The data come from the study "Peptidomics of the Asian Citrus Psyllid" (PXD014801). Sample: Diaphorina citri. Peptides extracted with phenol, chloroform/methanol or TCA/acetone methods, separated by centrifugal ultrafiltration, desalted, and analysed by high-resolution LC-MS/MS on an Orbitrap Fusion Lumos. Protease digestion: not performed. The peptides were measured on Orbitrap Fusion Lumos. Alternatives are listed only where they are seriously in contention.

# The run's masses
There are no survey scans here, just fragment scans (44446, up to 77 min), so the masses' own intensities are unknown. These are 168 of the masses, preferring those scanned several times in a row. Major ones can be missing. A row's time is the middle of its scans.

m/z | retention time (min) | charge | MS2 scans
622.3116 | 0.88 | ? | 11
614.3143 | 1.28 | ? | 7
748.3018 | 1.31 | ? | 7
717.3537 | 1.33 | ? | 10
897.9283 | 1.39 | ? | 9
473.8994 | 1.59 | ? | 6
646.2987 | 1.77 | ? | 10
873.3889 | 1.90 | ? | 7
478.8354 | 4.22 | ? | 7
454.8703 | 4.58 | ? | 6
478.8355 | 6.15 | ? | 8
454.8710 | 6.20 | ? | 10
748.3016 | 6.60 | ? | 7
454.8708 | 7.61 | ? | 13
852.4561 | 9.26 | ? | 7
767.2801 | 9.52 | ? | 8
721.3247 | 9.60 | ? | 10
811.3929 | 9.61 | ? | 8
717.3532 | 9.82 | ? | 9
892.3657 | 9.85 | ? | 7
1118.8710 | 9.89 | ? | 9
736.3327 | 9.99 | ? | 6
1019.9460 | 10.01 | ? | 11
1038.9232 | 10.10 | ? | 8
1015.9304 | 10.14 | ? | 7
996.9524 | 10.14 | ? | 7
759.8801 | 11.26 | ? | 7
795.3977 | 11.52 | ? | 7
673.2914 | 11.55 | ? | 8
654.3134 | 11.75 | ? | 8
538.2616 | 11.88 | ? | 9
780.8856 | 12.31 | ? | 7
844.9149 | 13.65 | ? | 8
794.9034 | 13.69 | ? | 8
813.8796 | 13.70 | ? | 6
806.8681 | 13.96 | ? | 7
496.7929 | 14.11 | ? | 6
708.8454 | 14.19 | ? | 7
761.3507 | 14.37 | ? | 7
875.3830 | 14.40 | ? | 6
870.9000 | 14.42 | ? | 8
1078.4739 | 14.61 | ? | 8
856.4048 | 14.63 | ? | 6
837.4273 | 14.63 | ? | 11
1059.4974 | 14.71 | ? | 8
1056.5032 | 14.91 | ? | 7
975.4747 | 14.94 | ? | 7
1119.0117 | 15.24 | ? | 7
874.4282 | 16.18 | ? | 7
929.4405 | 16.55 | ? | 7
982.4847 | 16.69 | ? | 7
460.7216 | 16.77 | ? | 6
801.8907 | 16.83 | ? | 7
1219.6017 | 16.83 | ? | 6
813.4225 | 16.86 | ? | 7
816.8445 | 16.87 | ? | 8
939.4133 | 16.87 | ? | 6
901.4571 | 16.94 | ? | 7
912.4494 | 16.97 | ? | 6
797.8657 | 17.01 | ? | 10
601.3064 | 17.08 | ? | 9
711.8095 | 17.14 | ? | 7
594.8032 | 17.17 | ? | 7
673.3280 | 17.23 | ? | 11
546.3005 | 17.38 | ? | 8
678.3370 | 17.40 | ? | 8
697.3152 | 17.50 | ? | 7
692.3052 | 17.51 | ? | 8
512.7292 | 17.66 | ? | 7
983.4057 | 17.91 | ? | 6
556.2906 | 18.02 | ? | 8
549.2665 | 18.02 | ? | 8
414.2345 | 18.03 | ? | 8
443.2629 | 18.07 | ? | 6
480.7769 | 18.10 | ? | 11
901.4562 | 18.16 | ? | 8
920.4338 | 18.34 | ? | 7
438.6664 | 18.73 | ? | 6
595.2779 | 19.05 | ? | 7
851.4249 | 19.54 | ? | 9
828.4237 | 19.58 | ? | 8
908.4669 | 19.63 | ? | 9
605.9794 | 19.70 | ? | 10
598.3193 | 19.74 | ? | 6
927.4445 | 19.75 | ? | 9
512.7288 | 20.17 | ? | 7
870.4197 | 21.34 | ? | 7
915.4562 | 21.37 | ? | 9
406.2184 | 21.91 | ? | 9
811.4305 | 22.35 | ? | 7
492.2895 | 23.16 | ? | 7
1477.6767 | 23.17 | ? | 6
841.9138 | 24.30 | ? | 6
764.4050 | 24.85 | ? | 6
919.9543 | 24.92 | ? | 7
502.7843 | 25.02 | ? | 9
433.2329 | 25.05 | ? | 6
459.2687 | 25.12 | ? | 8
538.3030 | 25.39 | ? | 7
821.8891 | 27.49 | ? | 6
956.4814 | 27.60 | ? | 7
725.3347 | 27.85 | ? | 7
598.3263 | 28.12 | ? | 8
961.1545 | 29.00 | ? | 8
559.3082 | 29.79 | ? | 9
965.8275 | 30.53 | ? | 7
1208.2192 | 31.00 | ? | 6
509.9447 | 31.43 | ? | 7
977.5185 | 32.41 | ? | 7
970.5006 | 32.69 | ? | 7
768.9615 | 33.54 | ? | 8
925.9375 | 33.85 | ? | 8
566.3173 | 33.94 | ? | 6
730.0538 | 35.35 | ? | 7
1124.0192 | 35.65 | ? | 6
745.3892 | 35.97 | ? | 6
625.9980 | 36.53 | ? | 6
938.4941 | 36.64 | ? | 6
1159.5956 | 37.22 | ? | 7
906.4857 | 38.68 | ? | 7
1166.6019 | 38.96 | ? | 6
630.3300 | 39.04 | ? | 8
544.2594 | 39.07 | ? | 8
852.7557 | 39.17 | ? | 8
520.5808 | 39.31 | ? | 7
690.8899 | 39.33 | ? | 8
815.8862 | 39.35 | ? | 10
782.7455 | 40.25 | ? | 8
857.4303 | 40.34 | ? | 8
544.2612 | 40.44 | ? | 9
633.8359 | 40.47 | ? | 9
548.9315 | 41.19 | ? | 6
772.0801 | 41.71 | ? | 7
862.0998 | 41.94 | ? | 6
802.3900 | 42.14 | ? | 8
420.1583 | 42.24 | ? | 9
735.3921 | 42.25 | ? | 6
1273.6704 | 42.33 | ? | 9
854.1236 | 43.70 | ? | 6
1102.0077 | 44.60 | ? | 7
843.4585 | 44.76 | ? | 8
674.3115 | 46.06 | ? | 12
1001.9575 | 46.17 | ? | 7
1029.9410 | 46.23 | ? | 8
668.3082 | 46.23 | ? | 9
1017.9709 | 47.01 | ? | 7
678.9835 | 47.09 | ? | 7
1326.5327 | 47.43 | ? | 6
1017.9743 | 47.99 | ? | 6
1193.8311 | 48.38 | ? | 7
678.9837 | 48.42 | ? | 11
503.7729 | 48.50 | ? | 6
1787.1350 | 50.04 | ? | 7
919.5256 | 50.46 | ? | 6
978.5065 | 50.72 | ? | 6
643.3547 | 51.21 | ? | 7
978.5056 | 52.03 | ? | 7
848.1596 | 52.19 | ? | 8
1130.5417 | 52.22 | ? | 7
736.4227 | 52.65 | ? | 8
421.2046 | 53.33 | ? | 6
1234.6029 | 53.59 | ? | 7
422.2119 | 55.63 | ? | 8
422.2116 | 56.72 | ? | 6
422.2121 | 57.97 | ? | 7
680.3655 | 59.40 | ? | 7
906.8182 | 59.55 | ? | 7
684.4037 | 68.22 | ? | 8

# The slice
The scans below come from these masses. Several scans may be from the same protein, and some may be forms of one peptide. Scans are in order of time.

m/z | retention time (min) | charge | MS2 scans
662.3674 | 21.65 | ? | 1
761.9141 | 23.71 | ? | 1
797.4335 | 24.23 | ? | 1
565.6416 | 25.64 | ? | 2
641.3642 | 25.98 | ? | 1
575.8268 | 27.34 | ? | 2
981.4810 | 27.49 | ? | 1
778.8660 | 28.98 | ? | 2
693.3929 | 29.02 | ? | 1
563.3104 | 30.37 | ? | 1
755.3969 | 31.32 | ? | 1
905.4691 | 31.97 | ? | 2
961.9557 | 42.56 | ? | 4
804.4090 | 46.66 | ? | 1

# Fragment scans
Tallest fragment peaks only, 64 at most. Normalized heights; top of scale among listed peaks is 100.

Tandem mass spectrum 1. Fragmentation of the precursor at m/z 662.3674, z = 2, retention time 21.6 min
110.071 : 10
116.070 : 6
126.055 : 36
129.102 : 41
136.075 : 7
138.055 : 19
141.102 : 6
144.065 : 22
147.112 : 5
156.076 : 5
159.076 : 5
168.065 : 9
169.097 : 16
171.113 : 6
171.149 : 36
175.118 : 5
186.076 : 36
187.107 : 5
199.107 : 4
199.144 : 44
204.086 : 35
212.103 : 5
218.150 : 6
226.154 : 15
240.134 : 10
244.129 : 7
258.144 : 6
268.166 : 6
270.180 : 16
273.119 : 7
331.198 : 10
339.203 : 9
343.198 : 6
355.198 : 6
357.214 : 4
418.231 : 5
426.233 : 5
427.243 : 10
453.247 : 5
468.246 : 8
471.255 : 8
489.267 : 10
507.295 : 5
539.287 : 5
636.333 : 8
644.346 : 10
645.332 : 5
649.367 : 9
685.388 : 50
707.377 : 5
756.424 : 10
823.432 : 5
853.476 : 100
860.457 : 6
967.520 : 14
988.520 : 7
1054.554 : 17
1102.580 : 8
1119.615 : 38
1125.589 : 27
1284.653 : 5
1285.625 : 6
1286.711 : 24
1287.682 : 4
Possible sequences: {"VVASNPAPVAAEAK": 0.99}
Peak labels:
  853.476 y9
  685.388 y7
  199.144 b2
  129.102 y1-H2O
  171.149 a2
  1125.589 y12
  1054.554 y11
  270.180 b3
  169.097 int. PA
  967.520 y10
  756.424 y8
  489.267 y5
  240.134 int. VAS-H2O
  427.243 y9(2+)
  339.203 b4-H2O
  468.246 int. PVAAE
  471.255 b5
  273.119 int. ASN
  258.144 int. VAS
  218.150 y2
  171.113 int. VA
  141.102 int. PA-CO
  343.198 y7(2+)
  268.166 int. APV
  418.231 y4
  453.247 b5-H2O
  212.103 int. NP
  147.112 y1
  159.076 int. AS
  507.295 int. PAPVAA
  357.214 b4

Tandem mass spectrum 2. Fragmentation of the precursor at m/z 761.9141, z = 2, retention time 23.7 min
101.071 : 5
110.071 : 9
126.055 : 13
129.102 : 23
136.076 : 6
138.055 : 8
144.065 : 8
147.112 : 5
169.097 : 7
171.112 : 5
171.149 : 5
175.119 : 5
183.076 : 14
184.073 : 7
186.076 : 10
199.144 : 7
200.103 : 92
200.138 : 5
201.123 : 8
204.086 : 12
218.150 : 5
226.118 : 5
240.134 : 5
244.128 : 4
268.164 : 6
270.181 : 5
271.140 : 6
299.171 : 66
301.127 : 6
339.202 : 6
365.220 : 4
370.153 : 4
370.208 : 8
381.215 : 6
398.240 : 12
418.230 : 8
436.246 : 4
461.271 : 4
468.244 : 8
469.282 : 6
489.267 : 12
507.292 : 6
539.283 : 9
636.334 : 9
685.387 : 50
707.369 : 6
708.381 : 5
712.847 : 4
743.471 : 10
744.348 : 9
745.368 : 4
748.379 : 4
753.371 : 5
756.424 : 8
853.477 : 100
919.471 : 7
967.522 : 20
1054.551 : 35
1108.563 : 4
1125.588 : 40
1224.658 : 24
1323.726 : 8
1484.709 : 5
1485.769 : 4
Relative to scan 1, this peptide measures about 199.09 Da heavier. Shared peaks include scan 1's y4, y5, y7, y8, y9, y10, y11 and y12. Shifted by that mass: that scan's b2 to 398.240 (b4 here).
Possible sequences: {"AQVVASNPAPVAAEAK": 0.99}
Peak labels:
  853.477 y9
  200.103 b2
  299.171 b3
  685.387 y7
  1125.588 y12
  1054.551 y11
  1224.658 y13
  129.102 y1-H2O
  967.522 y10
  183.076 b2-NH3
  489.267 y5
  398.240 b4
  539.283 b6-NH3
  756.424 y8
  418.230 y4
  201.123 y2-NH3
  1323.726 y14
  468.244 int. PVAAE
  169.097 int. PA
  199.144 int. VV
  339.202 int. APVA
  268.164 int. APV
  381.215 b4-NH3
  507.292 int. PAPVAA
  218.150 y2
  270.181 int. VVA
  200.138 y2-H2O
  171.149 int. VV-CO
  147.112 y1
  171.112 int. VA
  101.071 Imm-Q
  365.220 int. PAPV
  1108.563 y12-NH3

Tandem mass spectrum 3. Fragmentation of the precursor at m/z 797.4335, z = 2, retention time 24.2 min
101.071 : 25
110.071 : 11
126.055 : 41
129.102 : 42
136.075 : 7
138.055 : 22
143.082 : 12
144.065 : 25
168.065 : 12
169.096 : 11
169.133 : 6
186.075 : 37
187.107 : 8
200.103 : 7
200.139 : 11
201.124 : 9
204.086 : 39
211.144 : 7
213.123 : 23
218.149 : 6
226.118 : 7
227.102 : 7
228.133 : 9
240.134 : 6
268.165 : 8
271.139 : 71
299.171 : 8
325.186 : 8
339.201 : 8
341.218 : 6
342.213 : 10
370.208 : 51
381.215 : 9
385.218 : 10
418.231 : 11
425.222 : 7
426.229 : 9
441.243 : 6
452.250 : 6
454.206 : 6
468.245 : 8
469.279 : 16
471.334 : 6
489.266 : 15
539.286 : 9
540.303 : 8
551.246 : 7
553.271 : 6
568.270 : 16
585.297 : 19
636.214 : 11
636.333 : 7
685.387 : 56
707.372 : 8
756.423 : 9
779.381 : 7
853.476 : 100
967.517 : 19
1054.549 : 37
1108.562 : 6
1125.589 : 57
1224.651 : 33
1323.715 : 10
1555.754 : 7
Compared with scan 2, this peptide measures about 71.04 Da heavier. Recurring here: that scan's y7, y8, y9, y10, y11, y12, y13 and y14. Moved by the same mass: that scan's b2 to 271.139 (b3 here), b3 to 370.208 (b4 here), b4 to 469.279 (b5 here).
Possible sequences: {"AAQVVASNPAPVAAEAK": 0.99}
Peak labels:
  853.476 y9
  271.139 b3
  1125.589 y12
  685.387 y7
  370.208 b4
  129.102 y1-H2O
  1054.549 y11
  1224.651 y13
  101.071 Imm-Q
  967.517 y10
  469.279 b5
  489.266 y5
  143.082 b2
  200.139 y2-H2O
  169.096 int. PA
  418.231 y4
  1323.715 y14
  342.213 a4
  228.133 int. QV
  756.423 y8
  201.124 y2-NH3
  468.245 int. PVAAE
  268.165 int. APV
  299.171 int. AQV
  339.201 int. APVA
  200.103 int. AQ
  218.149 y2
  452.250 b5-NH3
  1108.562 y12-NH3

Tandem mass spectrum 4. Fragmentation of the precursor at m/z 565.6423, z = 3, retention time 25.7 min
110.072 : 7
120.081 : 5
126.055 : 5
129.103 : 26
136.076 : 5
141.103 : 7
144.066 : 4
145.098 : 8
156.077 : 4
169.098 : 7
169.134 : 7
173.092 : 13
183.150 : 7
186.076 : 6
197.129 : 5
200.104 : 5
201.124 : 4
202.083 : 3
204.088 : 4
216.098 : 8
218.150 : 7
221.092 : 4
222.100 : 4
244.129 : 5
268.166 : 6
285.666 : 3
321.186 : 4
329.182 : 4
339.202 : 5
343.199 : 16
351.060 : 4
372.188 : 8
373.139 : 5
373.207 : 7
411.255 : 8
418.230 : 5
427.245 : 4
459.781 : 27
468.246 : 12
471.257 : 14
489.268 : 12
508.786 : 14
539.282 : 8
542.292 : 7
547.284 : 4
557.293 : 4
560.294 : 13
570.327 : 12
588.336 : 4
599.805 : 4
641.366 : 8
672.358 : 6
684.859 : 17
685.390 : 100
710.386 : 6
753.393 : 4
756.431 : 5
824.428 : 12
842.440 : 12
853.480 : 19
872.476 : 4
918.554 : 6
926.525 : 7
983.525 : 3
Against scan 3, this peptide measures about 101.05 Da heavier. The peaks in common include scan 3's y2, y4, y5, y7, y8 and y9. Moved by the same mass: scan 3's b2 to 244.129 (b3 here), b3 to 372.188 (b4 here), b4 to 471.257 (b5 here), b5 to 570.327 (b6 here).
Possible sequences: {"TAAQVVASNPAPVAAEAK": 0.99}
Peak labels:
  685.390 y7
  129.103 y1-H2O
  853.480 y9
  343.199 y7(2+)
  471.257 b5
  173.092 b2
  489.268 y5
  842.440 b9
  468.246 int. PVAAE
  570.327 b6
  824.428 b9-H2O
  145.098 a2
  641.366 b7
  539.282 int. PVAAEA
  372.188 b4
  218.150 y2
  169.134 int. PV-CO
  141.103 int. PA-CO
  169.098 int. PA
  268.166 int. APV
  710.386 b8-H2O
  339.202 int. APVA
  200.104 int. AQ
  418.230 y4
  244.129 b3
  197.129 int. PV
  756.431 y8
  427.245 y9(2+)
  588.336 y6
  201.124 y2-NH3
  329.182 y3-H2O
  285.666 y6-H2O(2+)
  202.083 int. SN

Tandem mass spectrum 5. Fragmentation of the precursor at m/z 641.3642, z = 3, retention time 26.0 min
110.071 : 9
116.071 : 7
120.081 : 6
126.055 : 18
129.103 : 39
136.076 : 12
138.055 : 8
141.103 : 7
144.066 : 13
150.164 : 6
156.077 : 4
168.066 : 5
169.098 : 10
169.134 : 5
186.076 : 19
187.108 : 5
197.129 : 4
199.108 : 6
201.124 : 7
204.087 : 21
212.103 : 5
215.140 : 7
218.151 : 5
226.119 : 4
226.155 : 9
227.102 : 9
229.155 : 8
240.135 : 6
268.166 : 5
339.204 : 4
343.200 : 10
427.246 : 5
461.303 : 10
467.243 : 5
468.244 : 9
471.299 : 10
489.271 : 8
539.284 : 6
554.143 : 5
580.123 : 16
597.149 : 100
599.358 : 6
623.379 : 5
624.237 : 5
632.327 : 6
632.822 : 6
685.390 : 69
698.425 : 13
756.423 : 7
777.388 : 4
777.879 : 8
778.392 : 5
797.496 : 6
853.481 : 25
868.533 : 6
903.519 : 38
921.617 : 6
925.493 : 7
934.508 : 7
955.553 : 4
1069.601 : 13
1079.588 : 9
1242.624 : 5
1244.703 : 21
Compared with scan 4, the neutral mass is about 227.17 Da heavier. Shared peaks include scan 4's y2, y5, y7, y7(2+), y8, y9 and y9(2+). Moved by the same mass: scan 4's b3 to 471.299 (b5 here), b4 to 599.358 (b6 here), b5 to 698.425 (b7 here), b6 to 797.496 (b8 here), b7 to 868.533 (b9 here).
Possible sequences: {"VKTAAQVVASNPAPVAAEAK": 0.99}
Peak labels:
  685.390 y7
  129.103 y1-H2O
  853.481 y9
  1069.601 b11
  698.425 b7
  471.299 b5
  343.200 y7(2+)
  489.271 y5
  201.124 y2-NH3
  756.423 y8
  797.496 b8
  868.533 b9
  539.284 int. PVAAEA
  599.358 b6
  427.246 y9(2+)
  268.166 int. APV
  218.151 y2
  955.553 b10
  339.204 int. APVA

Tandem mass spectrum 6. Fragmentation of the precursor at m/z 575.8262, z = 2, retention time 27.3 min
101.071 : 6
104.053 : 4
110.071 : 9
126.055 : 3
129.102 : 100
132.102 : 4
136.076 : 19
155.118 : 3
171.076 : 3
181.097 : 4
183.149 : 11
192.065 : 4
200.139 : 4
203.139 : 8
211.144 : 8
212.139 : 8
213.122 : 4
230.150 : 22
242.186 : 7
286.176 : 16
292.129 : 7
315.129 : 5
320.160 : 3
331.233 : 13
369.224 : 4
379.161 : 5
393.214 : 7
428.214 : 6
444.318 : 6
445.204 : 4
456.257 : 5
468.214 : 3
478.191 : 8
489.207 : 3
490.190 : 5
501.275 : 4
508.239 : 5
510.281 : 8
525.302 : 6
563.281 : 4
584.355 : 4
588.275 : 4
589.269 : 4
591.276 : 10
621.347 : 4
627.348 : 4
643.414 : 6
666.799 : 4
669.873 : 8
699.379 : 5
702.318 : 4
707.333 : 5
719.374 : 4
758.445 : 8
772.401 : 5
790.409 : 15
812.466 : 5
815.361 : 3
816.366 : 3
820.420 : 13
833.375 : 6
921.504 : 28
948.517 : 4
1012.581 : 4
Possible sequences: {"TKYDAQLKAL": 0.99}
Peak labels:
  921.504 y8
  230.150 b2
  136.076 Imm-Y
  820.420 b7
  331.233 y3
  510.281 b9(2+)
  203.139 y2
  478.191 int. YDAQ
  758.445 y7
  212.139 b2-H2O
  393.214 b3
  101.071 Imm-Q
  643.414 y6
  525.302 y9(2+)
  428.214 int. DAQL
  444.318 y4
  315.129 int. DAQ
  707.333 b6
  508.239 b4
  948.517 b8
  132.102 y1
  501.275 b9-H2O(2+)
  213.122 b2-NH3

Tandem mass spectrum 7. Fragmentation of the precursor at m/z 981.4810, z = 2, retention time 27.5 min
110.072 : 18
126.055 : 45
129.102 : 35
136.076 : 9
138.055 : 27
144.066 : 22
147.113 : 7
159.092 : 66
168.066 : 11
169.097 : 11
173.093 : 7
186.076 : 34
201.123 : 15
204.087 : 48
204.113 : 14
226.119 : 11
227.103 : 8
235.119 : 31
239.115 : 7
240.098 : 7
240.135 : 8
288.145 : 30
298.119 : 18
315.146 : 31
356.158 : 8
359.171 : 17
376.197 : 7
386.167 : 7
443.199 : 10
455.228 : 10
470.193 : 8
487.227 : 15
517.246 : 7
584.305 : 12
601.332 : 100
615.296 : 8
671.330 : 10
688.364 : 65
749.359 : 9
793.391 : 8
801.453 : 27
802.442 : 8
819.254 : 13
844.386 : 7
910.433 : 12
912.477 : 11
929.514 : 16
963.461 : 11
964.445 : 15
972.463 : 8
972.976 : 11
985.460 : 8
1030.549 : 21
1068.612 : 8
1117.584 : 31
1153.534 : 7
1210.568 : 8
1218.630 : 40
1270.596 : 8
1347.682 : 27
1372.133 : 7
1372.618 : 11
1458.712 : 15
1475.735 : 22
Possible sequences: {"TAWQQETSTQLSPSNGVK": 0.99}
Peak labels:
  601.332 y6
  159.092 Imm-W
  688.364 y7
  1218.630 y12
  129.102 y1-H2O
  315.146 int. WQ
  1117.584 y11
  801.453 y8
  1347.682 y13
  1475.735 y14
  1030.549 y10
  359.171 b3
  929.514 y9
  201.123 int. LS
  1458.712 b13
  487.227 b4
  584.305 y6-NH3
  912.477 y9-NH3
  972.976 p-NH3(2+)
  455.228 int. PSNGV
  671.330 y7-NH3
  972.463 p-H2O(2+)
  793.391 y15-H2O(2+)
  615.296 b5
  356.158 int. PSNG
  173.093 b2
  386.167 int. QQE
  147.113 y1

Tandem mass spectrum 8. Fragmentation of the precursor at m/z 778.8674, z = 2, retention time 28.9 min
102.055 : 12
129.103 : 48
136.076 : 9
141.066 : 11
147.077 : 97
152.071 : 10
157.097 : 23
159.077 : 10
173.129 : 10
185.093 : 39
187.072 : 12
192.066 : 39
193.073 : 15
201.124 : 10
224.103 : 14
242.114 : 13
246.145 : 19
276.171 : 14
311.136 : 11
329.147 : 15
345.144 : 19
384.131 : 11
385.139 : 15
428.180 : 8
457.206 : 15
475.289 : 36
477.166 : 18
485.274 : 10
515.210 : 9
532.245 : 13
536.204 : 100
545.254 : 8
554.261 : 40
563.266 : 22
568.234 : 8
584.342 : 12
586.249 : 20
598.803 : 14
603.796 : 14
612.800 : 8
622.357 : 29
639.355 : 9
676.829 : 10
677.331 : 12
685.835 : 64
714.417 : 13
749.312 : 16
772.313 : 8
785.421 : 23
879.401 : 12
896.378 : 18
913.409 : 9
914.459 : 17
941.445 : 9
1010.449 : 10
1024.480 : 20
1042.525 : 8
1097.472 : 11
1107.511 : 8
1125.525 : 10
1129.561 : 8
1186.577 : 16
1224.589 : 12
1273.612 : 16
Possible sequences: {"NNREEEYFKTVQ": 0.80}
Peak labels:
  147.077 y1
  475.289 y4
  622.357 y5
  785.421 y6
  246.145 y2
  914.459 y7
  102.055 Imm-E
  136.076 Imm-Y

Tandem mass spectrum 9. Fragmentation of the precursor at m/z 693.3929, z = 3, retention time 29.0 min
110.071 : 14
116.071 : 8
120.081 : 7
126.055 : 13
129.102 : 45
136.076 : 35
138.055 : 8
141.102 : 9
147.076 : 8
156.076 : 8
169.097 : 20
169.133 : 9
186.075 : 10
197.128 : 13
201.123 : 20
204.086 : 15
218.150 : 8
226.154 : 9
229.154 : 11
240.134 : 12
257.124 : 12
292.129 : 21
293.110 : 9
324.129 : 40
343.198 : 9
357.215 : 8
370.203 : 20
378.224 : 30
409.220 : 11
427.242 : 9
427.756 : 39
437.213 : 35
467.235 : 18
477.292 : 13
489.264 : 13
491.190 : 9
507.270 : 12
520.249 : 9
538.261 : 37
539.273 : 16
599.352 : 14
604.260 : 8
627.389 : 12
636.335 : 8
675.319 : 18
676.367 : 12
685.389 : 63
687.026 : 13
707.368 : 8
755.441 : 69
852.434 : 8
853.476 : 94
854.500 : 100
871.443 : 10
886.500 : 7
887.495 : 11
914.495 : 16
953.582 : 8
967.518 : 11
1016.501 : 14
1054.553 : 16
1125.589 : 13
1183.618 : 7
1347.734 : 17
Against scan 5, this peptide measures about 156.09 Da heavier. Shared peaks include scan 5's y2, y5, y7, y7(2+), y9 and y9(2+). Shifted by that mass: scan 5's b5 to 627.389 (b7 here), b6 to 755.441 (b8 here), b7 to 854.500 (b9 here), b8 to 953.582 (b10 here).
Possible sequences: {"VGVKTAAQVVASNPAPVAAEAK": 0.90}
Peak labels:
  854.500 b9
  853.476 y9
  755.441 b8
  685.389 y7
  129.102 a2
  427.756 b9(2+)
  378.224 b8(2+)
  169.097 int. PA
  370.203 y8-NH3(2+)
  201.123 y2-NH3
  1054.553 y11
  489.264 y5
  197.128 int. PV
  1125.589 y12
  477.292 b10(2+)
  627.389 b7
  967.518 y10
  169.133 int. PV-CO
  343.198 y7(2+)
  427.242 y9(2+)
  141.102 int. PA-CO
  953.582 b10
  357.215 int. VVAS
  218.150 y2

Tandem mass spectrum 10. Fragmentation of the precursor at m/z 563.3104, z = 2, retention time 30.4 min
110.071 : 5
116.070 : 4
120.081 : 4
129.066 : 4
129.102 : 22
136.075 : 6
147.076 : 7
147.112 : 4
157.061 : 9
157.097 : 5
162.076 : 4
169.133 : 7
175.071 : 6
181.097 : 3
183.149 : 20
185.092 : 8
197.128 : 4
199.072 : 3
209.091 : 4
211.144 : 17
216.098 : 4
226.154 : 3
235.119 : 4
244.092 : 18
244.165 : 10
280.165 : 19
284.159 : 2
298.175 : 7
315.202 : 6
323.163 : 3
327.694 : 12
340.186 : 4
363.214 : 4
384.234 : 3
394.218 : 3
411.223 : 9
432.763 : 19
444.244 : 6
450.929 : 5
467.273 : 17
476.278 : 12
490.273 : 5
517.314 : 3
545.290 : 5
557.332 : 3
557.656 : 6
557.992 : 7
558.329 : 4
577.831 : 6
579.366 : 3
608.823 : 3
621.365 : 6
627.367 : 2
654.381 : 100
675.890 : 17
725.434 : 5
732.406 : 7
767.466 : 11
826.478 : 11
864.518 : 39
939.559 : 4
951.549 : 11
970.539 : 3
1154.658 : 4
Possible sequences: {"SSSPLPIEAPK": 0.99}
Peak labels:
  654.381 y6
  864.518 y8
  129.102 y1-H2O
  183.149 int. PL-CO
  432.763 y8(2+)
  244.092 b3-H2O
  467.273 y9-H2O(2+)
  211.144 int. PL
  476.278 y9(2+)
  327.694 y6(2+)
  767.466 y7
  951.549 y9
  244.165 y2
  157.061 b2-H2O
  411.223 int. PIEA
  185.092 int. SP
  147.076 a2
  298.175 y3-NH3
  315.202 y3
  175.071 b2
  444.244 y4
  157.097 int. SP-CO
  147.112 y1
  340.186 int. PIE
  384.234 y7(2+)
  557.332 y5
  226.154 y2-H2O

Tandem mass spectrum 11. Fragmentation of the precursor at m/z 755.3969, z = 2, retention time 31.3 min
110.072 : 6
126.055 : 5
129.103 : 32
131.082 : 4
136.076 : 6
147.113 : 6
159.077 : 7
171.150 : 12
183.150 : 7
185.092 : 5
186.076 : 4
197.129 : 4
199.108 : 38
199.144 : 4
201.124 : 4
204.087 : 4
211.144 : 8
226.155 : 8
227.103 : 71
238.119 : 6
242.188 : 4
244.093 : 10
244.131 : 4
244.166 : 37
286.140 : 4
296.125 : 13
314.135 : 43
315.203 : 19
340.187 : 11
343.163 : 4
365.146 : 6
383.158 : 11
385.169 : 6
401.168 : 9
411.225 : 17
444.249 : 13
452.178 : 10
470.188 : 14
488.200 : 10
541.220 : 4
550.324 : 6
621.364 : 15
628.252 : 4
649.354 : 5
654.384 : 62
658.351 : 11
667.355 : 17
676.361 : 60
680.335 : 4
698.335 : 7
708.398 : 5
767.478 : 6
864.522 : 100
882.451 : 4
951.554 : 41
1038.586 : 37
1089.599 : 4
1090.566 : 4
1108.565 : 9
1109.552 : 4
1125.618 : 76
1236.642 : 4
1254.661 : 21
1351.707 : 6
Against scan 10, the neutral mass is about 384.17 Da heavier. Shared peaks include scan 10's y1, y2, y3, y4, y6, y8 and y9.
Possible sequences: {"ASPESSSPLPIEAPK": 0.99}
Peak labels:
  864.522 y8
  1125.618 y11
  227.103 int. PE
  654.384 y6
  676.361 y13(2+)
  314.135 int. SPE
  951.554 y9
  199.108 int. PE-CO
  244.166 y2
  1038.586 y10
  129.103 y1-H2O
  1254.661 y12
  315.203 y3
  667.355 y13-H2O(2+)
  411.225 int. PIEA
  621.364 int. PLPIEA
  444.249 y4
  296.125 int. SPE-H2O
  340.187 int. PIE
  488.200 int. PESSS
  401.168 int. SPES
  226.155 y2-H2O
  211.144 int. PL
  183.150 int. PL-CO
  159.077 b2
  1351.707 y13
  147.113 y1
  385.169 b4
  238.119 b3-H2O
  550.324 int. PLPIE
  185.092 int. SP
  131.082 a2
  1236.642 y12-H2O

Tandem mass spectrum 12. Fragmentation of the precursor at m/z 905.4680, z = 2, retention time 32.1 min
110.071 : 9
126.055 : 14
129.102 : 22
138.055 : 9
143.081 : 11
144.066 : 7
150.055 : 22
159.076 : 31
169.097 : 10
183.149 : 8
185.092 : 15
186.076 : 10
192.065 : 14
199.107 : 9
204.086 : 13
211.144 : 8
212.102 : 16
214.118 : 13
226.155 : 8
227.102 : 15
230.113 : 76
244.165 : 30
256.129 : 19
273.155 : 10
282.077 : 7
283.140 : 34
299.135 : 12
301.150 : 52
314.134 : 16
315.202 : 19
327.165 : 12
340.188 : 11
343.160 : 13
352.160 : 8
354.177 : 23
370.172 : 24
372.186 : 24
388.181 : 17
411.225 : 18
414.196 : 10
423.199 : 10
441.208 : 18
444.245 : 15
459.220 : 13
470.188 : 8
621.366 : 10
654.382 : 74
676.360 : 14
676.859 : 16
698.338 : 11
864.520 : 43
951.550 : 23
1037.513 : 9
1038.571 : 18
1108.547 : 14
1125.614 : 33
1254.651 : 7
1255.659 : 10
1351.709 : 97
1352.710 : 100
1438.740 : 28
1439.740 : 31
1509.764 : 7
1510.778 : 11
Relative to scan 11, this peptide measures about 300.14 Da heavier. Shared peaks include that scan's y4, y6, y8, y9, y11, y12, y13 and y13(2+). Moved by the same mass: that scan's b2 to 459.220 (b6 here).
Possible sequences: {"SAAAASPESSSPLPIEAPK": 0.99}
Peak labels:
  1352.710 y13 13C
  1351.709 y13
  230.113 b3
  654.382 y6
  301.150 b4
  864.520 y8
  283.140 b4-H2O
  1125.614 y11
  1439.740 y14 13C
  159.076 b2
  244.165 y2
  1438.740 y14
  372.186 b5
  951.550 y9
  354.177 b5-H2O
  129.102 y1-H2O
  315.202 y3
  256.129 int. ASP
  411.225 int. PIEA
  441.208 b6-H2O
  676.859 y13(2+) 13C
  314.134 int. SPE
  212.102 b3-H2O
  227.102 int. PE
  444.245 y4
  185.092 int. SP
  676.360 y13(2+)
  459.220 b6
  214.118 int. AAA
  327.165 int. AASP
  340.188 int. PIE
  143.081 int. AA
  1510.778 y15 13C
  169.097 int. AP
  1255.659 y12 13C
  273.155 a4
  199.107 int. PE-CO
  211.144 int. PL
  226.155 y2-H2O
  183.149 int. PL-CO
  1509.764 y15
  1254.651 y12

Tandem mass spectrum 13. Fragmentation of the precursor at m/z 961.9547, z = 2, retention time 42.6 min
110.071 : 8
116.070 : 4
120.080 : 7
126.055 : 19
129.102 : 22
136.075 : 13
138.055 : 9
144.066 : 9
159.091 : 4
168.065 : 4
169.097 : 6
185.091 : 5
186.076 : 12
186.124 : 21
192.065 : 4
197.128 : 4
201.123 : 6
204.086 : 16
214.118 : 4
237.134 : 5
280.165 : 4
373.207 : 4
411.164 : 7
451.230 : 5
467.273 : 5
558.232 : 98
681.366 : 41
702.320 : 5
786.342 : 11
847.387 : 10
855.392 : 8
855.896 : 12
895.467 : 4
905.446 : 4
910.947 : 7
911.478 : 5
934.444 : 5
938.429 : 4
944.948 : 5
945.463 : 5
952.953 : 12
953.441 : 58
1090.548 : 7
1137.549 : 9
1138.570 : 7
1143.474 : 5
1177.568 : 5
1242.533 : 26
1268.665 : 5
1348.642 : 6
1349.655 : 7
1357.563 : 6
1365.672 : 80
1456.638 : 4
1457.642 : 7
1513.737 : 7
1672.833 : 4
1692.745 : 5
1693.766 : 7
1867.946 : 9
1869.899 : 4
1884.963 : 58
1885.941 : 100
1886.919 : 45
Possible sequences: {"PVNVREQQDAVEFFMN": 0.25}
Peak labels:
  558.232 y4
  1365.672 b12
  953.441 p-NH3(2+)
  855.896 y14-NH3(2+) 13C
  952.953 p-H2O(2+)
  786.342 y6
  1137.549 b10
  855.392 y14-NH3(2+)
  1349.655 b12-NH3 13C
  411.164 y3
  120.080 Imm-F
  1357.563 y11
  1348.642 b12-NH3
  197.128 b2

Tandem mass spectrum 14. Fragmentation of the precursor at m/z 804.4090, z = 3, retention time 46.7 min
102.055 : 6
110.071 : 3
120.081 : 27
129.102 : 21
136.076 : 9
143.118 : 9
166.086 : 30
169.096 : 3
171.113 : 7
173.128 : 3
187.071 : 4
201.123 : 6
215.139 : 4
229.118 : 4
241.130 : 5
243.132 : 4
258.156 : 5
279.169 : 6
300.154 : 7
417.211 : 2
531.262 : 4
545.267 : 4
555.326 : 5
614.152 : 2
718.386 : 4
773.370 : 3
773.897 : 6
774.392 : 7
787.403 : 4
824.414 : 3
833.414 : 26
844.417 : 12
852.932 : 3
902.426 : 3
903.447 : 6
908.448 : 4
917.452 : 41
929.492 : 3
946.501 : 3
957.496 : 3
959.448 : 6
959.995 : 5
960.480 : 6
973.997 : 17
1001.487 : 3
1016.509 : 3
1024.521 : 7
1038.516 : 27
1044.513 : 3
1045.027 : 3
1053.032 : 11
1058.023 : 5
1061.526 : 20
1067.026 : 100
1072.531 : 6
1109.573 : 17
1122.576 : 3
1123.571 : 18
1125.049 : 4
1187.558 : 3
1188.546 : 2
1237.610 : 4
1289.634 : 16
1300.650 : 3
Possible sequences: {"TRPSIYDIDIDTRTGEIEGLF": 0.99}
Peak labels:
  1067.026 b19(2+)
  917.452 b16(2+)
  166.086 y1
  1038.516 b18(2+)
  120.081 Imm-F
  833.414 b7
  1061.526 b9
  1123.571 b20(2+)
  973.997 b17(2+)
  1289.634 b11
  844.417 b15-NH3(2+)
  143.118 int. GL-CO
  136.076 Imm-Y
  774.392 b13(2+) 13C
  300.154 int. GEI
  171.113 int. GL
  279.169 y2
  773.897 b13(2+)
  201.123 int. SI
  102.055 Imm-E
  258.156 b2
  241.130 b2-NH3
  555.326 b5
  1058.023 b19-H2O(2+)
  187.071 int. GE
  215.139 int. EI-CO
  718.386 b6
  229.118 int. DI
  1237.610 y11
  908.448 b16-H2O(2+)
  531.262 b9(2+)
  243.132 int. EI
  946.501 b8
  852.932 b15(2+)
  173.128 int. SI-CO
  1122.576 y10
  824.414 b14(2+)
  417.211 b7(2+)

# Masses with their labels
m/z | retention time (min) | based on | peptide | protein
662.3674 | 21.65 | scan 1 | VVASNPAPVAAEAK | Protein LSM14 homolog A (A0A1S3DAQ1)
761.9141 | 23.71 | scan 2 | AQVVASNPAPVAAEAK | Protein LSM14 homolog A (A0A1S3DAQ1)
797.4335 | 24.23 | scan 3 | AAQVVASNPAPVAAEAK | Protein LSM14 homolog A (A0A1S3DAQ1)
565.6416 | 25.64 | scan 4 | TAAQVVASNPAPVAAEAK | Protein LSM14 homolog A (A0A1S3DAQ1)
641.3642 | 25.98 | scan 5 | VKTAAQVVASNPAPVAAEAK | Protein LSM14 homolog A (A0A1S3DAQ1)
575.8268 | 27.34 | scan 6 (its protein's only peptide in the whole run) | TKYDAQLKAL | Ejaculatory bulb-specific protein 3-like (A0A1S3DU99) (rests on one peptide)
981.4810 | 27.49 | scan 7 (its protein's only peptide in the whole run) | TAWQQETSTQLSPSNGVK | Uncharacterized protein LOC113466343 (A0A3Q0ISX0) (rests on one peptide)
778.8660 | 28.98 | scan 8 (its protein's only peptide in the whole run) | NNREEEYFKTVQ (uncertain) | DNA mismatch repair protein Msh2 (A0A3Q0J284), if the peptide is right (rests on one peptide)
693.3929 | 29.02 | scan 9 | VGVKTAAQVVASNPAPVAAEAK | Protein LSM14 homolog A (A0A1S3DAQ1)
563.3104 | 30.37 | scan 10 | SSSPLPIEAPK | Cytochrome c oxidase copper chaperone (A0A1S3DCX4)
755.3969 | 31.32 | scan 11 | ASPESSSPLPIEAPK | Cytochrome c oxidase copper chaperone (A0A1S3DCX4)
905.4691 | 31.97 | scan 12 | SAAAASPESSSPLPIEAPK | Cytochrome c oxidase copper chaperone (A0A1S3DCX4)
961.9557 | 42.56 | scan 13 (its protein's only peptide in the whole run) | PVNVREQQDAVEFFMN (only a guess) | LOW QUALITY PROTEIN: probable ubiquitin carboxyl-terminal hydrolase FAF-X (A0A3Q0JA72), if the peptide is right (rests on one peptide)
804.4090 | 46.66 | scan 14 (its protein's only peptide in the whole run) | TRPSIYDIDIDTRTGEIEGLF | C-1-tetrahydrofolate synthase, cytoplasmic (A0A3Q0IQA5) (rests on one peptide)

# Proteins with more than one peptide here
- Scans 1, 2, 3, 4, 5 and 9: 6 peptides of Protein LSM14 homolog A (LOC103514700, A0A1S3DAQ1). These scans cover residues 376-397 of its 397 residues.
- Scans 10, 11 and 12: 3 peptides of Cytochrome c oxidase copper chaperone (LOC103516234, A0A1S3DCX4). These scans cover residues 5-23 of its 78 residues.